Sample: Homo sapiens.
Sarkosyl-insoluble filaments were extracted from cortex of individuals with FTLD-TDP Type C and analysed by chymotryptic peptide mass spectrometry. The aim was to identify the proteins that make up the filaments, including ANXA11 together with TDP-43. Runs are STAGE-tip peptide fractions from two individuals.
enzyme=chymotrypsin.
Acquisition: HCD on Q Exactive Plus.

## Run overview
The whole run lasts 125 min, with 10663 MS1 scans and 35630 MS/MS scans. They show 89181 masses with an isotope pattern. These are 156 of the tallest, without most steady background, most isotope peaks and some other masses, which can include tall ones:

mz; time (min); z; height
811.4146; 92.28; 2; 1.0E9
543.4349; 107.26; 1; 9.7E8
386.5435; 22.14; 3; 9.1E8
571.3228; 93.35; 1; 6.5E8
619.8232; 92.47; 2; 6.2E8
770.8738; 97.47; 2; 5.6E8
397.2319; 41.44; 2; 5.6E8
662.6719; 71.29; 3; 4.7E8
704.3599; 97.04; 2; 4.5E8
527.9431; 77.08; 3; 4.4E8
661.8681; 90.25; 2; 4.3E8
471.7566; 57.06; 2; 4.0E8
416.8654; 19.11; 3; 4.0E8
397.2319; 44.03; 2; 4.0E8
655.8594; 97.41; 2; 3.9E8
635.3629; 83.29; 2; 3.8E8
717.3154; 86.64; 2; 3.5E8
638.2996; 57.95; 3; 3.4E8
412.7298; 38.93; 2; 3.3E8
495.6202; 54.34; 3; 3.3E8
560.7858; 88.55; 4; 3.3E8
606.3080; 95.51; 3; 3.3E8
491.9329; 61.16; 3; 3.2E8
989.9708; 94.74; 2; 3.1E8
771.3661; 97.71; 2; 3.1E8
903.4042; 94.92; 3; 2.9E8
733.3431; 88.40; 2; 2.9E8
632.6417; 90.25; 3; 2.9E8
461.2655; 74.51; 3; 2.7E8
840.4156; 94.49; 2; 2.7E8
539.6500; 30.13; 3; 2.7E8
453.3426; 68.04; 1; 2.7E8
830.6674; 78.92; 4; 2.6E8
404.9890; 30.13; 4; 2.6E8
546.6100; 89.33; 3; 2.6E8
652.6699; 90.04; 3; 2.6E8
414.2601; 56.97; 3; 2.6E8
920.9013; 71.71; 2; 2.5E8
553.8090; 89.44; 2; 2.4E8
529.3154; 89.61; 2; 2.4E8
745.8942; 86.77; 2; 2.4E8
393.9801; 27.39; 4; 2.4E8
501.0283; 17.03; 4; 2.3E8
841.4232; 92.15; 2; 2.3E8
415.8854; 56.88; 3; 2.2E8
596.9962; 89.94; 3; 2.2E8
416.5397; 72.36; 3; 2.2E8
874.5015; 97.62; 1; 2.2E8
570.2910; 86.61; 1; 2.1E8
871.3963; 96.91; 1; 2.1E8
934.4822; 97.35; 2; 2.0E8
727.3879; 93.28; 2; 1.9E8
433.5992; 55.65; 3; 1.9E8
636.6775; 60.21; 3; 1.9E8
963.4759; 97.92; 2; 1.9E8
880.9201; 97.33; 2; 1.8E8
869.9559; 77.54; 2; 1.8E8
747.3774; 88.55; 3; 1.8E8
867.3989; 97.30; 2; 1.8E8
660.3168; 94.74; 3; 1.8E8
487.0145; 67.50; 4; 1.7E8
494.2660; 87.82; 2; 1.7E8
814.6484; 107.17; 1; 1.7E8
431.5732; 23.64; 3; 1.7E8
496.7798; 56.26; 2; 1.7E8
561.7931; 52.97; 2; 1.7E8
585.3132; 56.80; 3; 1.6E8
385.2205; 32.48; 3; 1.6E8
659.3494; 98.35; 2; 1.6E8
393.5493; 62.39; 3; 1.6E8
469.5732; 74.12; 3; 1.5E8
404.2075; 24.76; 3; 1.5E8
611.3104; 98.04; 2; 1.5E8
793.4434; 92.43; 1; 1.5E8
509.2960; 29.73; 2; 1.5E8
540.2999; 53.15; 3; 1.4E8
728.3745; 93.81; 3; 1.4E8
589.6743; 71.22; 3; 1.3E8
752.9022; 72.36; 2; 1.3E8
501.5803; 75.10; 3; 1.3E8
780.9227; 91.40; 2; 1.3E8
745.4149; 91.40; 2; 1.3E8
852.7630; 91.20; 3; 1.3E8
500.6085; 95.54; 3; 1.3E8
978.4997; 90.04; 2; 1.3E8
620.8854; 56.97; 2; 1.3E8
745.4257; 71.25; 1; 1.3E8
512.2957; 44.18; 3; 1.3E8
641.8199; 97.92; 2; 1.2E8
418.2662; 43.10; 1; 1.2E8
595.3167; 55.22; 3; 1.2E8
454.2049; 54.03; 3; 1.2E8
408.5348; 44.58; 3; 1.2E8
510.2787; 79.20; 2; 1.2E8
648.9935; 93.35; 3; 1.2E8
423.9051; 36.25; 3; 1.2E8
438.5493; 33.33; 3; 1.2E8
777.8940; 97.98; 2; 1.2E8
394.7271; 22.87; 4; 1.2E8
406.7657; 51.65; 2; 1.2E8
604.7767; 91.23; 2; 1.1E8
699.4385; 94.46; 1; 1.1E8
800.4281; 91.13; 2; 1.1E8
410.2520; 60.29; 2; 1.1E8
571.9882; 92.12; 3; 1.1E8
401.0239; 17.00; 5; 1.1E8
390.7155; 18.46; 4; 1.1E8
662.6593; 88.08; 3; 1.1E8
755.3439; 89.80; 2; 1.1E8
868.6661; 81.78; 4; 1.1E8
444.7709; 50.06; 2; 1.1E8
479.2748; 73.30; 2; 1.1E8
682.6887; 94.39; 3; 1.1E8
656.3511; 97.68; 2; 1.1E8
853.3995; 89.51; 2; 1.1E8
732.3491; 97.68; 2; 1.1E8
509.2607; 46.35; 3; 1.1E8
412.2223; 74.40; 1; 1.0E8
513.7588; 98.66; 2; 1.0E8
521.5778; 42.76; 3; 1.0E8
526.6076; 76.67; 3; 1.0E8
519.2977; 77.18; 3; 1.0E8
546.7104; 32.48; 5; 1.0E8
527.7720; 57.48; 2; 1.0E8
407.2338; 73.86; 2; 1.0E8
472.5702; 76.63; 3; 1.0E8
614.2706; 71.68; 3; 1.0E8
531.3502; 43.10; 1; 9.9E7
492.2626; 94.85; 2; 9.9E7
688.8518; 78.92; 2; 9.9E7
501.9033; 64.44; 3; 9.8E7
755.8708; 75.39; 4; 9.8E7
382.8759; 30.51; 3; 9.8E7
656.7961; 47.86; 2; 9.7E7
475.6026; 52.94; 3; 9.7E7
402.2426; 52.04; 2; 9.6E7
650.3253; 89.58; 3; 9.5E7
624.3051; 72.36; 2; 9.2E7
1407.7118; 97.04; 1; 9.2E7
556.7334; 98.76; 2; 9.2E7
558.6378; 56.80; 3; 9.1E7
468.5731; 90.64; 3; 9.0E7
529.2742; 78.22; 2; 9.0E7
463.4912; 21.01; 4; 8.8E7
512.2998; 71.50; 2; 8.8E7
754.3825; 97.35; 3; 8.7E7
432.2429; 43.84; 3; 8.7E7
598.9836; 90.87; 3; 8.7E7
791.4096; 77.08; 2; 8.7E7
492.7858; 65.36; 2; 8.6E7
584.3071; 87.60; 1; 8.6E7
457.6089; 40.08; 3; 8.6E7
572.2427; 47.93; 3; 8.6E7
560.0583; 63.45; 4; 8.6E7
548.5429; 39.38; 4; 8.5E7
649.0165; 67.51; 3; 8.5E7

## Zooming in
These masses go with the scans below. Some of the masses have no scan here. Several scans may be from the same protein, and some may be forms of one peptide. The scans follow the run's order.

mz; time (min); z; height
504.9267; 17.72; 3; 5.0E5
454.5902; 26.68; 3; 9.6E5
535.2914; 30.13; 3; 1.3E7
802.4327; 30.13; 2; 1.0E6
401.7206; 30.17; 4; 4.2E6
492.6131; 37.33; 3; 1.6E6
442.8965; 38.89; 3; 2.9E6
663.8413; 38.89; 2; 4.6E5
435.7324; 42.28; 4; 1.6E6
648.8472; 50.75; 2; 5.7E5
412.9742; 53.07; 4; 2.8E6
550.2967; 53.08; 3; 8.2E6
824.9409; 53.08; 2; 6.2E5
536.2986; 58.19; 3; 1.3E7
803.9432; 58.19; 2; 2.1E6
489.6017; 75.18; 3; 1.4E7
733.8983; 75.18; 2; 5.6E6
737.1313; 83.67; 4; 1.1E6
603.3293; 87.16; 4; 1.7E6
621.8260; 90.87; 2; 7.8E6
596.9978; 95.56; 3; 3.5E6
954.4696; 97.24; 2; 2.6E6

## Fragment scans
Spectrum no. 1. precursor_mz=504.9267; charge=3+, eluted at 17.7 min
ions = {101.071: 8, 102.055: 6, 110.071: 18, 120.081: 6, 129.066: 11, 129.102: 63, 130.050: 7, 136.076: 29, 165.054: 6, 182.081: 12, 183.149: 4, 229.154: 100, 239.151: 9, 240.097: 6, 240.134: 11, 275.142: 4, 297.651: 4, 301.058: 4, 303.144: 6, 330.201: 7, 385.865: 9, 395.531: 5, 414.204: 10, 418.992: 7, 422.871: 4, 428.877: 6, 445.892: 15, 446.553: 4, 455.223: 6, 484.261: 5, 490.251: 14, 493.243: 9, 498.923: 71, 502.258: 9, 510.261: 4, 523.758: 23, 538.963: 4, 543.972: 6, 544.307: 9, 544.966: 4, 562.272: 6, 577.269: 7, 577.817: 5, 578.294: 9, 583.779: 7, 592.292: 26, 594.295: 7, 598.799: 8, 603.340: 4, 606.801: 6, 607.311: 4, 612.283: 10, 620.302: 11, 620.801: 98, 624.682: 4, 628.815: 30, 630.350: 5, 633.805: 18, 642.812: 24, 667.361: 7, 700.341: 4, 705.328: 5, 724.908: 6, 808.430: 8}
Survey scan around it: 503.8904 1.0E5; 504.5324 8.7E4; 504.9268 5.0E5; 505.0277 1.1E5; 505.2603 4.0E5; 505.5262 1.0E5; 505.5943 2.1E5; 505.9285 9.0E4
Annotation:
mz,ion
229.154,y2
330.201,y3
577.269,b5
705.328,b6
523.758,b9²⁺
592.292,b10²⁺
642.812,b11²⁺
303.144,b2-NH3
583.779,b10-NH3²⁺
633.805,b11-H2O²⁺
498.923,precursor-H2O³⁺
129.066,int(GA)
101.071,imm Q
102.055,imm E
110.071,imm H
136.076,imm Y
Likeliest peptide: YREGAQANRHTPL
How sure: 0.90
Protein: Methylcrotonoyl-CoA carboxylase subunit alpha, mitochondrial (MCCC1, Q96RQ3)

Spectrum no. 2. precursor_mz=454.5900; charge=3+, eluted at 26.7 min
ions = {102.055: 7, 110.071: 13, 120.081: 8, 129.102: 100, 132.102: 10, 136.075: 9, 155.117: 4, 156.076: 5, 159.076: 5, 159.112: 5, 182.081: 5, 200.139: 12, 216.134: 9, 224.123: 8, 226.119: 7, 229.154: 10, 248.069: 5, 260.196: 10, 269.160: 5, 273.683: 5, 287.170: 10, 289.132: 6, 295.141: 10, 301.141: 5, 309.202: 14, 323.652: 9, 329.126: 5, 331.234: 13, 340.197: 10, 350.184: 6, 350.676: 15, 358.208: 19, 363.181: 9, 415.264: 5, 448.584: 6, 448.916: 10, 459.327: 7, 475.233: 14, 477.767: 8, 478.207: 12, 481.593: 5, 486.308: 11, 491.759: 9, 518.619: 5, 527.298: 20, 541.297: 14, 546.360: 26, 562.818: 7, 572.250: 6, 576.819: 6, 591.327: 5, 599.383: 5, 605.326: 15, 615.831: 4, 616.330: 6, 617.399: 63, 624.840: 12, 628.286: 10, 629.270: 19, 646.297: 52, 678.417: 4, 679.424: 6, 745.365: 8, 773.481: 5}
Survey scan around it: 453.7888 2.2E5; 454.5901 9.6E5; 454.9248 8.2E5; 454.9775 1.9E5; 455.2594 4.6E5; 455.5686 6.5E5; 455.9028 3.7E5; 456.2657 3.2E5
Annotation:
mz,ion
132.102,y1
260.196,y2
331.234,y3
459.327,y4
546.360,y5
273.683,y5²⁺
617.399,y6
309.202,y6²⁺
773.481,y8
289.132,b2
475.233,b4
295.141,b5²⁺
646.297,b6
323.652,b6²⁺
745.365,b7
615.831,b12²⁺
599.383,y6-H2O
572.250,b5-NH3
628.286,b6-H2O
629.270,b6-NH3
448.584,precursor-H2O³⁺
448.916,precursor-NH3³⁺
159.076,int(AS)
200.139,int(KA)
216.134,int(SK)
248.069,int(C(+57.02)S)
269.160,int(ASK-H2O)
287.170,int(ASK)
358.208,int(ASKA)
415.264,int(SKAK)
616.330,b12²⁺ isotope
Likeliest peptide: KC(+57.02)SVNGVASKAKL
How sure: 0.99
Protein: Methylcrotonoyl-CoA carboxylase subunit alpha, mitochondrial (MCCC1, Q96RQ3)

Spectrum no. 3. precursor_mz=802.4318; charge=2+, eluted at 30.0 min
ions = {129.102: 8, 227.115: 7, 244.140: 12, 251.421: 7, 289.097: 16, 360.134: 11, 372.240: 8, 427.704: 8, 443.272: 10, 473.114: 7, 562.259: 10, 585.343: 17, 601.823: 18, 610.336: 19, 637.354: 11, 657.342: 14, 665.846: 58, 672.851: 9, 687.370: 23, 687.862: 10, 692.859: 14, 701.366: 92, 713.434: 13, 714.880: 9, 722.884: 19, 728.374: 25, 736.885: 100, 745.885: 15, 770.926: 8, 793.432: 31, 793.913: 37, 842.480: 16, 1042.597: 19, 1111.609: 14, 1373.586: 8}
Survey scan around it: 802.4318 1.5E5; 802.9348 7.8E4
Annotation:
mz,ion
562.259,y5
244.140,b2
372.240,b3
443.272,b4
585.343,b6
713.434,b7
842.480,b8
1042.597,b10
601.823,b11²⁺
665.846,b12²⁺
701.366,b13²⁺
736.885,b14²⁺
227.115,b2-NH3
657.342,b12-NH3²⁺
692.859,b13-NH3²⁺
728.374,b14-NH3²⁺
793.432,precursor-H2O²⁺
793.913,precursor-NH3²⁺
289.097,int(C(+57.02)Q)
360.134,int(C(+57.02)QA)
Likeliest peptide: SRKAAAKESLC(+57.02)QAAL
How sure: 0.99
Protein: Methylcrotonoyl-CoA carboxylase subunit alpha, mitochondrial (MCCC1, Q96RQ3)

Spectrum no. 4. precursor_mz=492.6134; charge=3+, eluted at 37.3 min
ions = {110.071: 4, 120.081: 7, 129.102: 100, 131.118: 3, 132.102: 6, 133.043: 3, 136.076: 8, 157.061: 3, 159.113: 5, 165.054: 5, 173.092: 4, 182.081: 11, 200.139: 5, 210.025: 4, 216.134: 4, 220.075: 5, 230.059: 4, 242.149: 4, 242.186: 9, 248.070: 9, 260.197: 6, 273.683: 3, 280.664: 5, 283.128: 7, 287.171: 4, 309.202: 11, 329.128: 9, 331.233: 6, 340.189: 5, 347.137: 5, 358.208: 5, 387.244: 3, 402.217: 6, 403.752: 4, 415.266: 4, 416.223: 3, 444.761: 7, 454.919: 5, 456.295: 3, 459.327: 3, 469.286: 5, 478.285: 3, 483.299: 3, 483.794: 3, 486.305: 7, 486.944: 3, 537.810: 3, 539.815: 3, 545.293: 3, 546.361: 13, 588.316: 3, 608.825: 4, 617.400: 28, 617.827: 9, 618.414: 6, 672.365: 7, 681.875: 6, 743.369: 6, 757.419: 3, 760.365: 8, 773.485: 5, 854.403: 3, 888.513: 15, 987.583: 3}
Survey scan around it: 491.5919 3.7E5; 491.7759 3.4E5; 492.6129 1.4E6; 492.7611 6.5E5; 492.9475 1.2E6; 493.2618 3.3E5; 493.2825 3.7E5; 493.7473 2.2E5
Compared with scan 2, this peptide measures about 114.07 Da heavier. Recurring here: that scan's y2, y3, y4, y5, y5²⁺, y6, y6²⁺ and y8. Shifted by that mass: that scan's b6 to 760.365 (b7 here).
Annotation:
mz,ion
132.102,y1
260.197,y2
331.233,y3
459.327,y4
546.361,y5
273.683,y5²⁺
617.400,y6
309.202,y6²⁺
773.485,y8
387.244,y8²⁺
888.513,y9
444.761,y9²⁺
987.583,y10
537.810,y11²⁺
617.827,y12²⁺
681.875,y13²⁺
454.919,y13³⁺
242.186,b2
402.217,b3
588.316,b5
760.365,b7
608.825,b12²⁺
287.171,int(ASK)
329.128,int(C(+57.02)SV-H2O)
347.137,int(C(+57.02)SV)
358.208,int(ASKA)
415.266,int(SKAK)
133.043,imm C(cam)
Likeliest peptide: LKC(+57.02)SVN(+0.98)GVASKAKL
How sure: 0.99
Protein: Methylcrotonoyl-CoA carboxylase subunit alpha, mitochondrial (MCCC1, Q96RQ3)

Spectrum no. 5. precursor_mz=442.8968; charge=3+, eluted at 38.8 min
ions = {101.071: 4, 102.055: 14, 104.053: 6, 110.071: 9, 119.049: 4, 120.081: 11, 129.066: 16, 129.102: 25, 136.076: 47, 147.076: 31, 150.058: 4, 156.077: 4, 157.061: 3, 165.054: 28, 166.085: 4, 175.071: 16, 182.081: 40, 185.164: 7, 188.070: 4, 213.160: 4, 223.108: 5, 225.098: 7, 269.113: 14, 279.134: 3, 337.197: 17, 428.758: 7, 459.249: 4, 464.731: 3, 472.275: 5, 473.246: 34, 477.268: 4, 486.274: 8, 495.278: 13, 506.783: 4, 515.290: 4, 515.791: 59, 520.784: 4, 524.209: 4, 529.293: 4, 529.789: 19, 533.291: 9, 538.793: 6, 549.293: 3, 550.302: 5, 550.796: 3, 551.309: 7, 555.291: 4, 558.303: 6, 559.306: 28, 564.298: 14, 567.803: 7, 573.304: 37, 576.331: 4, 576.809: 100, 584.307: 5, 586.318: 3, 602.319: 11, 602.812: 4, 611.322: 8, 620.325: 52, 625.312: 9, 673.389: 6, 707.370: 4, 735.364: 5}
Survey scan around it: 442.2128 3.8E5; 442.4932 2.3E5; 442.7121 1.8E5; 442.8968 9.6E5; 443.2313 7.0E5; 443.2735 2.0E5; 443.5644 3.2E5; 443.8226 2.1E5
Annotation:
mz,ion
182.081,y1
269.113,y2
533.291,y9²⁺
576.809,y10²⁺
620.325,y11²⁺
175.071,b2
473.246,b9²⁺
529.789,b10²⁺
573.304,b11²⁺
567.803,y10-H2O²⁺
611.322,y11-H2O²⁺
157.061,b2-H2O
464.731,b9-NH3²⁺
520.784,b10-H2O²⁺
564.298,b11-H2O²⁺
147.076,a2
136.076,imm Y
Likeliest peptide: SSSSGRRLNISY
How sure: 0.98
Protein: Methylcrotonoyl-CoA carboxylase subunit alpha, mitochondrial (MCCC1, Q96RQ3)

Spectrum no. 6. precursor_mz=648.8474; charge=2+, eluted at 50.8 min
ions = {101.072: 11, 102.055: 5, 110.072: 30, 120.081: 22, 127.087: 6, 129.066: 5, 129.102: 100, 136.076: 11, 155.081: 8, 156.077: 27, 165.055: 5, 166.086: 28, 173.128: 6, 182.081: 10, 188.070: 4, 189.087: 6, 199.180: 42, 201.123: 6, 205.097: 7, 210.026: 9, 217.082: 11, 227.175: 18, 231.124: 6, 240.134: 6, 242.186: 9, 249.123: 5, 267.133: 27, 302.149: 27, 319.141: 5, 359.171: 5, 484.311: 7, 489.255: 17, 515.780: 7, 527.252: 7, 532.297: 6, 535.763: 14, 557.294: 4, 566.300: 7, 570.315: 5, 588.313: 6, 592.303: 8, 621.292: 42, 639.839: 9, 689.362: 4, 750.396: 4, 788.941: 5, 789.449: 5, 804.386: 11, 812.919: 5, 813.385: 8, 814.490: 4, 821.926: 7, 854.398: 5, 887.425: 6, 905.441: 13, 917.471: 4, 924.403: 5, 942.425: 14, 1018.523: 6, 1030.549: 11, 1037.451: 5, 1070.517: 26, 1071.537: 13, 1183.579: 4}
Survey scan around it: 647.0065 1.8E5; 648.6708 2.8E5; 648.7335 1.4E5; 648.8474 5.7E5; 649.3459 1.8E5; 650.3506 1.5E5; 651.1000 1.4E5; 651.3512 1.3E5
Annotation:
mz,ion
166.086,y1
267.133,y2
813.385,y7
942.425,y8
1070.517,y9
535.763,y9²⁺
592.303,y10²⁺
227.175,b2
484.311,b4
814.490,b7
1030.549,b9
515.780,b9²⁺
566.300,b10²⁺
249.123,y2-H2O
924.403,y8-H2O
527.252,y9-NH3²⁺
557.294,b10-H2O²⁺
199.180,a2
639.839,precursor-H2O²⁺
102.055,imm E
120.081,imm F
Likeliest peptide: ILKEKAMTDTF
How sure: 0.99
Protein: Methylcrotonoyl-CoA carboxylase subunit alpha, mitochondrial (MCCC1, Q96RQ3)

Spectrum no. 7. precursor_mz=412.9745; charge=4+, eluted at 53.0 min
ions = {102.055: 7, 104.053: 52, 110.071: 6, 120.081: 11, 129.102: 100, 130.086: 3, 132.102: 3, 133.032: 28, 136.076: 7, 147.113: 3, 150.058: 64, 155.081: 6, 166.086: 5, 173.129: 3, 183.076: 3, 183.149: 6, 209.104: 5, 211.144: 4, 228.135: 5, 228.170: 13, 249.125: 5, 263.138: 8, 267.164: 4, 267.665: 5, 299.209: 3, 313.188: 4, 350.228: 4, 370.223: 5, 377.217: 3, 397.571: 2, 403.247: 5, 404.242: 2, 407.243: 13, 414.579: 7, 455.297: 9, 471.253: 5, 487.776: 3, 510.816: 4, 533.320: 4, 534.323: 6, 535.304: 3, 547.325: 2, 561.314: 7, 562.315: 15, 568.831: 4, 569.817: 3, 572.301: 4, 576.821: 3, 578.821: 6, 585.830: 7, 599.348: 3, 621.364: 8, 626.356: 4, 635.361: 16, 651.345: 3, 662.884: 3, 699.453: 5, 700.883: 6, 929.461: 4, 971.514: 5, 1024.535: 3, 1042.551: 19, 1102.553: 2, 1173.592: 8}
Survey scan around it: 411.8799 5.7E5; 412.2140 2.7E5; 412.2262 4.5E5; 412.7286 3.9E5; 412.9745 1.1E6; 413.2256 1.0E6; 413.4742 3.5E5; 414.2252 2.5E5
Annotation:
mz,ion
150.058,y1
249.125,y2
228.170,b2
299.209,b3
471.253,b5
599.348,b6
535.304,b11²⁺
578.821,b12²⁺
635.361,b13²⁺
700.883,b14²⁺
211.144,b2-NH3
569.817,b12-H2O²⁺
626.356,b13-H2O²⁺
104.053,imm M
Likeliest peptide: VKAGDKVKAGDSLMVM
How sure: 0.98
Protein: Methylcrotonoyl-CoA carboxylase subunit alpha, mitochondrial (MCCC1, Q96RQ3)

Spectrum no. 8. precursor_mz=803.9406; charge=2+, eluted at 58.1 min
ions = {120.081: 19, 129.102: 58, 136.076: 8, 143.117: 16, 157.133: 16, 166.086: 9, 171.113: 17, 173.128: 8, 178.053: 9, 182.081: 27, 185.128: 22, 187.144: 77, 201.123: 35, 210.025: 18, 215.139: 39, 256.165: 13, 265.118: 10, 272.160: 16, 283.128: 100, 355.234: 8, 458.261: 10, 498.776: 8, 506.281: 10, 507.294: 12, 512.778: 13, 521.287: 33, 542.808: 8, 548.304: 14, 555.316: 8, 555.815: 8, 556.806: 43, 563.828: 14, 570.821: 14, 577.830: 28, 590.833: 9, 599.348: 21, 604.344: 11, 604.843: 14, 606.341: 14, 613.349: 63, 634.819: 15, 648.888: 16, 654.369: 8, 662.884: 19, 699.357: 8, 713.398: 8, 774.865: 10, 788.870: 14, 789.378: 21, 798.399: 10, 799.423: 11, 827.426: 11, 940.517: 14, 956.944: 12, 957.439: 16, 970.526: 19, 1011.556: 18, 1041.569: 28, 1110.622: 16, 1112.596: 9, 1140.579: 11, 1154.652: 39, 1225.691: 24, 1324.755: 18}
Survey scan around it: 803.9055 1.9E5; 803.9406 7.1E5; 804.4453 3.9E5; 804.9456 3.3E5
Annotation:
mz,ion
182.081,y1
283.128,y2
215.139,b2
458.261,b4
970.526,b9
1041.569,b10
521.287,b10²⁺
1154.652,b11
577.830,b11²⁺
1225.691,b12
613.349,b12²⁺
1324.755,b13
662.884,b13²⁺
265.118,y2-H2O
548.304,y5-H2O
512.778,b10-NH3²⁺
604.344,b12-H2O²⁺
654.369,b13-NH3²⁺
187.144,a2
143.117,int(VA-CO)
157.133,int(AI-CO)
171.113,int(VA)
173.128,int(VT-CO)
185.128,int(AI)
201.123,int(VT)
256.165,int(AIA)
272.160,int(AVT)
355.234,int(VAIA)
136.076,imm Y
604.843,b12-H2O²⁺ isotope
Likeliest peptide: TLKDGKNNVAIAVTY
How sure: 0.99
Protein: Methylcrotonoyl-CoA carboxylase subunit alpha, mitochondrial (MCCC1, Q96RQ3)

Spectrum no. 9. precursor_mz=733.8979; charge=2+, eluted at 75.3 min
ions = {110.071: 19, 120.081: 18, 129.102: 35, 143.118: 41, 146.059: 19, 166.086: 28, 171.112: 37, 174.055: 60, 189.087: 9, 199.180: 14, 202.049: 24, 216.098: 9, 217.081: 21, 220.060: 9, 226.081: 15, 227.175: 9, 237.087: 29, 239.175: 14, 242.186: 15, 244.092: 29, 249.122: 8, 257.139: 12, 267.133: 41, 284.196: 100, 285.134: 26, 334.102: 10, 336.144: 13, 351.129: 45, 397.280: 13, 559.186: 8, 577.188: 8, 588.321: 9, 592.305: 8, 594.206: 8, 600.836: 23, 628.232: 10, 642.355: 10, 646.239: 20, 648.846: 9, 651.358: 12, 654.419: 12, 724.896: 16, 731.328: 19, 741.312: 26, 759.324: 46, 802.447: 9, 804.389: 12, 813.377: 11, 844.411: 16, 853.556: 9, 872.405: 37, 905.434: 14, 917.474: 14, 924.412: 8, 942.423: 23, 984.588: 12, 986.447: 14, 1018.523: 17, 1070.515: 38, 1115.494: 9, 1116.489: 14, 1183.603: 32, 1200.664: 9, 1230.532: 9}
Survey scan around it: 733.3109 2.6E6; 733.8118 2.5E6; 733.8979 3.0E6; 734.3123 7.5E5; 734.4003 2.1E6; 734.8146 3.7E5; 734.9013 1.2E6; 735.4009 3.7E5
Relative to scan 6, the neutral mass is about 170.10 Da heavier. The peaks in common include scan 6's y1, y2, y7, y8, y9 and y10²⁺. Moved by the same mass, divided by the ion's charge: scan 6's b2 to 397.280 (b4 here), b4 to 654.419 (b6 here), b7 to 984.588 (b9 here), b9 to 1200.664 (b11 here), b9²⁺ to 600.836 (b11²⁺ here).
Annotation:
mz,ion
166.086,y1
267.133,y2
813.377,y7
942.423,y8
1070.515,y9
1183.603,y10
592.305,y10²⁺
648.846,y11²⁺
171.112,b2
284.196,b3
397.280,b4
654.419,b6
853.556,b8
984.588,b9
1200.664,b11
600.836,b11²⁺
651.358,b12²⁺
249.122,y2-H2O
924.412,y8-H2O
642.355,b12-H2O²⁺
143.118,a2
724.896,precursor-H2O²⁺
189.087,int(TD-CO)
199.180,int(LI-CO)
217.081,int(TD)
227.175,int(LI)
242.186,int(LK)
120.081,imm F
Likeliest peptide: GLILKEKAMTDTF
How sure: 0.99
Protein: Methylcrotonoyl-CoA carboxylase subunit alpha, mitochondrial (MCCC1, Q96RQ3)

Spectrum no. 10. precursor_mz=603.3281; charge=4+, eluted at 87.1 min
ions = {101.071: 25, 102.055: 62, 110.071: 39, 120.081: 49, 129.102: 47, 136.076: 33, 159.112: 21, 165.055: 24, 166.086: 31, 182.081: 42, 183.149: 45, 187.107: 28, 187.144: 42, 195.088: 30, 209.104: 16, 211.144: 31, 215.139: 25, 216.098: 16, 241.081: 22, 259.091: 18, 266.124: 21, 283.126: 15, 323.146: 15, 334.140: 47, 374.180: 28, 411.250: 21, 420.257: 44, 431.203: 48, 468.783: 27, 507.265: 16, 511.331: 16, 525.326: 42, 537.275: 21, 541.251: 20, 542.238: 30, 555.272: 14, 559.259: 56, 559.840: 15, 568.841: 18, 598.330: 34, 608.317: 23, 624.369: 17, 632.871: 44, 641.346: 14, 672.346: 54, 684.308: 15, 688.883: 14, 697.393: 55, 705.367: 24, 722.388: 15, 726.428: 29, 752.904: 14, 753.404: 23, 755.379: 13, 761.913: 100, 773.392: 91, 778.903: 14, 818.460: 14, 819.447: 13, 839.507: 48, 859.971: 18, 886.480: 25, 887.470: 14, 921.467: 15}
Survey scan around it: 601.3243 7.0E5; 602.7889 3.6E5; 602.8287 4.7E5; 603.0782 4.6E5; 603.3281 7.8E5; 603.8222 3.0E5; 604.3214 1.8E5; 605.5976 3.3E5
Annotation:
mz,ion
166.086,y1
374.180,y3
431.203,y4
559.259,y5
672.346,y6
773.392,y7
886.480,y8
598.330,b6
726.428,b7
839.507,b8
420.257,b8²⁺
468.783,b9²⁺
525.326,b10²⁺
568.841,b11²⁺
632.871,b12²⁺
697.393,b13²⁺
761.913,b14²⁺
818.460,b15²⁺
542.238,y5-NH3
755.379,y7-H2O
411.250,b8-H2O²⁺
559.840,b11-H2O²⁺
688.883,b13-NH3²⁺
752.904,b14-H2O²⁺
753.404,b14-NH3²⁺
859.971,b16-H2O²⁺
183.149,int(IP-CO)
187.144,int(IT-CO)
195.088,int(GH)
209.104,int(HA)
211.144,int(IP)
215.139,int(IT)
216.098,int(SQ)
241.081,int(EE-H2O)
259.091,int(EE)
266.124,int(GHA)
323.146,int(QGH)
555.272,int(PLSQE)
101.071,imm Q
102.055,imm E
110.071,imm H
120.081,imm F
Likeliest peptide: RIAAGEKIPLSQEEITLQGHAF as its M+2 isotope
How sure: 0.99
Protein: Methylcrotonoyl-CoA carboxylase subunit alpha, mitochondrial (MCCC1, Q96RQ3)

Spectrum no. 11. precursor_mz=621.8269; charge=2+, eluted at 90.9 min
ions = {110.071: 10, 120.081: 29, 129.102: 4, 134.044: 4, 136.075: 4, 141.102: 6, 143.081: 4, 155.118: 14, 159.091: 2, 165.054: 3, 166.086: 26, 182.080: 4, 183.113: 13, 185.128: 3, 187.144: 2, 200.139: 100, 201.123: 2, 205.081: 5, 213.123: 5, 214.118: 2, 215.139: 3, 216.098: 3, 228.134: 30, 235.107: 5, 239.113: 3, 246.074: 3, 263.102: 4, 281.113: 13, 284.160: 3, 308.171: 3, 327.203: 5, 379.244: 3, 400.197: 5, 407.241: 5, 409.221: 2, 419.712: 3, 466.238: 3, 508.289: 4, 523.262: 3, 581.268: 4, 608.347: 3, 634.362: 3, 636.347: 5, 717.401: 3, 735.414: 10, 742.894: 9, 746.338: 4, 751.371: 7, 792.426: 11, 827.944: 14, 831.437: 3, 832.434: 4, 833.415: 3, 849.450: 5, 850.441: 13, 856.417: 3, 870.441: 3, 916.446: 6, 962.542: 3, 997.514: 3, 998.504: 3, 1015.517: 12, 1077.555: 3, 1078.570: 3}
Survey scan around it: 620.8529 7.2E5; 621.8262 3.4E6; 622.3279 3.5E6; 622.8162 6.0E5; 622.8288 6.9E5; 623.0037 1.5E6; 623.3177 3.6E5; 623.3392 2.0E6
Annotation:
mz,ion
166.086,y1
281.113,y2
746.338,y6
916.446,y8
1015.517,y9
228.134,b2
327.203,b3
634.362,b6
735.414,b7
849.450,b8
962.542,b9
1077.555,b10
263.102,y2-H2O
997.514,y9-H2O
998.504,y9-NH3
717.401,b7-H2O
831.437,b8-H2O
832.434,b8-NH3
200.139,a2
216.098,int(TN)
239.113,int(HT)
308.171,int(GLH)
407.241,int(VGLH)
409.221,int(GLHT)
466.238,int(LHTN)
110.071,imm H
120.081,imm F
Likeliest peptide: NIVGLHTNIDF
How sure: 0.99
Protein: Methylcrotonoyl-CoA carboxylase subunit alpha, mitochondrial (MCCC1, Q96RQ3)

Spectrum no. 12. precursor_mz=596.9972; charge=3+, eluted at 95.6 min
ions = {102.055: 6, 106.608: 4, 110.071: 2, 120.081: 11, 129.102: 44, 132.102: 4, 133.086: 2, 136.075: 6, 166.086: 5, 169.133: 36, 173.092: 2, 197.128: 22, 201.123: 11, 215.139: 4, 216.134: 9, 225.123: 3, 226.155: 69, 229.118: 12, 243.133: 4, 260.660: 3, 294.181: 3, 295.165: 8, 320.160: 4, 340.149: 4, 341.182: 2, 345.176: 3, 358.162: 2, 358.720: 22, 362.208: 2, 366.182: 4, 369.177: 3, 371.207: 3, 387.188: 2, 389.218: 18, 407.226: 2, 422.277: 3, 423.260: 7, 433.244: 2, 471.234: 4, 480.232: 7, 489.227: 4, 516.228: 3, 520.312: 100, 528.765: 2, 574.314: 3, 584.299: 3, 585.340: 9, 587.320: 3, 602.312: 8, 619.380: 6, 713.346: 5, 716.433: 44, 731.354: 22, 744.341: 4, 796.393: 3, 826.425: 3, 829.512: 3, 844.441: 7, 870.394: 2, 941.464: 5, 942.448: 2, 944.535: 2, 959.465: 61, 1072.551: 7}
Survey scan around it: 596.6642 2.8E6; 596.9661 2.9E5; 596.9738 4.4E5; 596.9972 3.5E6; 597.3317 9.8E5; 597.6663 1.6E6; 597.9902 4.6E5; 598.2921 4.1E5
Annotation:
mz,ion
132.102,y1
295.165,y2
423.260,y3
520.312,y4
260.660,y4²⁺
619.380,y5
716.433,y6
358.720,y6²⁺
829.512,y7
944.535,y8
216.134,b2
345.176,b3
173.092,b3²⁺
489.227,b5
602.312,b6
731.354,b7
366.182,b7²⁺
844.441,b8
959.465,b9
480.232,b9²⁺
1072.551,b10
584.299,b6-H2O
713.346,b7-H2O
826.425,b8-H2O
941.464,b9-H2O
942.448,b9-NH3
471.234,b9-H2O²⁺
169.133,int(PV-CO)
197.128,int(PV)
201.123,int(SI)
215.139,int(IE-CO)
225.123,int(IE-H2O)
226.155,int(PK)
229.118,int(ID)
243.133,int(IE)
294.181,int(PVP)
340.149,int(EID-H2O)
358.162,int(EID)
387.188,int(EGSI)
389.218,int(PKY)
422.277,int(PVPK)
585.340,int(PVPKY)
102.055,imm E
136.075,imm Y
Likeliest peptide: SKEGSIEIDIPVPKYL as its M+1 isotope
How sure: 0.99
Protein: Methylcrotonoyl-CoA carboxylase subunit alpha, mitochondrial (MCCC1, Q96RQ3)

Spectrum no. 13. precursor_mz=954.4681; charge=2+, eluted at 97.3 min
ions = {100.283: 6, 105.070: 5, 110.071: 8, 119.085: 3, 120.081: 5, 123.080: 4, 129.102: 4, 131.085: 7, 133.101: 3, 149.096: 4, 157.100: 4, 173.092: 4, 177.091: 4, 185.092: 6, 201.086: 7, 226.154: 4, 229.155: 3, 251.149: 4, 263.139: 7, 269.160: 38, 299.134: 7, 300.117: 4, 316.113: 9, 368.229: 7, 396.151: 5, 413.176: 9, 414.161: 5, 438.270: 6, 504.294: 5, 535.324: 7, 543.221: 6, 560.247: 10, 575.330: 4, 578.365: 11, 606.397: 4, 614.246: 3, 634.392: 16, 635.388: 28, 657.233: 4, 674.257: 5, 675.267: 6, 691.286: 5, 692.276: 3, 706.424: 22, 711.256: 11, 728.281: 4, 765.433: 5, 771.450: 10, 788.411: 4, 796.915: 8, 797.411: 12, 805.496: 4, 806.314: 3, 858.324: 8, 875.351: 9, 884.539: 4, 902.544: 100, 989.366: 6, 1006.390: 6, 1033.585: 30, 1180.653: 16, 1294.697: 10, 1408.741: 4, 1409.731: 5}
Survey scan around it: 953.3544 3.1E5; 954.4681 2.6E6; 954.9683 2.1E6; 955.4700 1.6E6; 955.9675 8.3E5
Annotation:
mz,ion
269.160,y2
368.229,y3
578.365,y5
635.388,y6
706.424,y7
805.496,y8
902.544,y9
1033.585,y10
1180.653,y11
1294.697,y12
1408.741,y13
796.915,y15²⁺
201.086,b2
316.113,b3
614.246,b6
728.281,b7
875.351,b8
1006.390,b9
251.149,y2-H2O
711.256,b7-NH3
858.324,b8-NH3
989.366,b9-NH3
173.092,a2
185.092,int(PS)
299.134,int(PSN)
300.117,int(DPS)
413.176,int(PSNN)
414.161,int(DPSN)
535.324,int(PVAGPL)
560.247,int(PSNNF)
691.286,int(PSNNFM)
110.071,imm H
120.081,imm F
797.411,y15²⁺ isotope
Likeliest peptide: AEDPSNNFMPVAGPLVHL
How sure: 0.99
Protein: Methylcrotonoyl-CoA carboxylase subunit alpha, mitochondrial (MCCC1, Q96RQ3)

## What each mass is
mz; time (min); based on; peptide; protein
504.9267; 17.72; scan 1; YREGAQANRHTPL; MCCC1
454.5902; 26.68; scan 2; KC(+57.02)SVNGVASKAKL; MCCC1
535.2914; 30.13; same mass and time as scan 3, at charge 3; SRKAAAKESLC(+57.02)QAAL; MCCC1
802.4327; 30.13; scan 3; SRKAAAKESLC(+57.02)QAAL; MCCC1
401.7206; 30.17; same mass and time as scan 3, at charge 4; SRKAAAKESLC(+57.02)QAAL; MCCC1
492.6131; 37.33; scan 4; LKC(+57.02)SVN(+0.98)GVASKAKL; MCCC1
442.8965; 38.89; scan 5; SSSSGRRLNISY; MCCC1
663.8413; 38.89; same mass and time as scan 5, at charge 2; SSSSGRRLNISY; MCCC1
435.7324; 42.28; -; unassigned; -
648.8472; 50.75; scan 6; ILKEKAMTDTF; MCCC1
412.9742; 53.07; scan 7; VKAGDKVKAGDSLMVM; MCCC1
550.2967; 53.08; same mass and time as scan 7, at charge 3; VKAGDKVKAGDSLMVM; MCCC1
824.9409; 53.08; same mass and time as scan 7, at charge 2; VKAGDKVKAGDSLMVM; MCCC1
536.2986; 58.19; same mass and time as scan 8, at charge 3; TLKDGKNNVAIAVTY; MCCC1
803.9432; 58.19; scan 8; TLKDGKNNVAIAVTY; MCCC1
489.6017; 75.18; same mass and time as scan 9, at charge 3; GLILKEKAMTDTF; MCCC1
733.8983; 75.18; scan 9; GLILKEKAMTDTF; MCCC1
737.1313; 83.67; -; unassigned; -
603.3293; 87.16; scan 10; RIAAGEKIPLSQEEITLQGHAF as its M+2 isotope; MCCC1
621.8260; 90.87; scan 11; NIVGLHTNIDF; MCCC1
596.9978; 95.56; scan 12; SKEGSIEIDIPVPKYL as its M+1 isotope; MCCC1
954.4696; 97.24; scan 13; AEDPSNNFMPVAGPLVHL; MCCC1

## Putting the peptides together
- Scans 1, 2, 3, 4, 5, 6, 7, 8, 9, 10, 11, 12 and 13: 13 peptides of Methylcrotonoyl-CoA carboxylase subunit alpha, mitochondrial (MCCC1, Q96RQ3). These scans cover residues 361-382, 388-405, 459-469, 499-526, 538-549, 554-568, 598-611, 622-637, 662-677 and 699-711 of its 725 residues.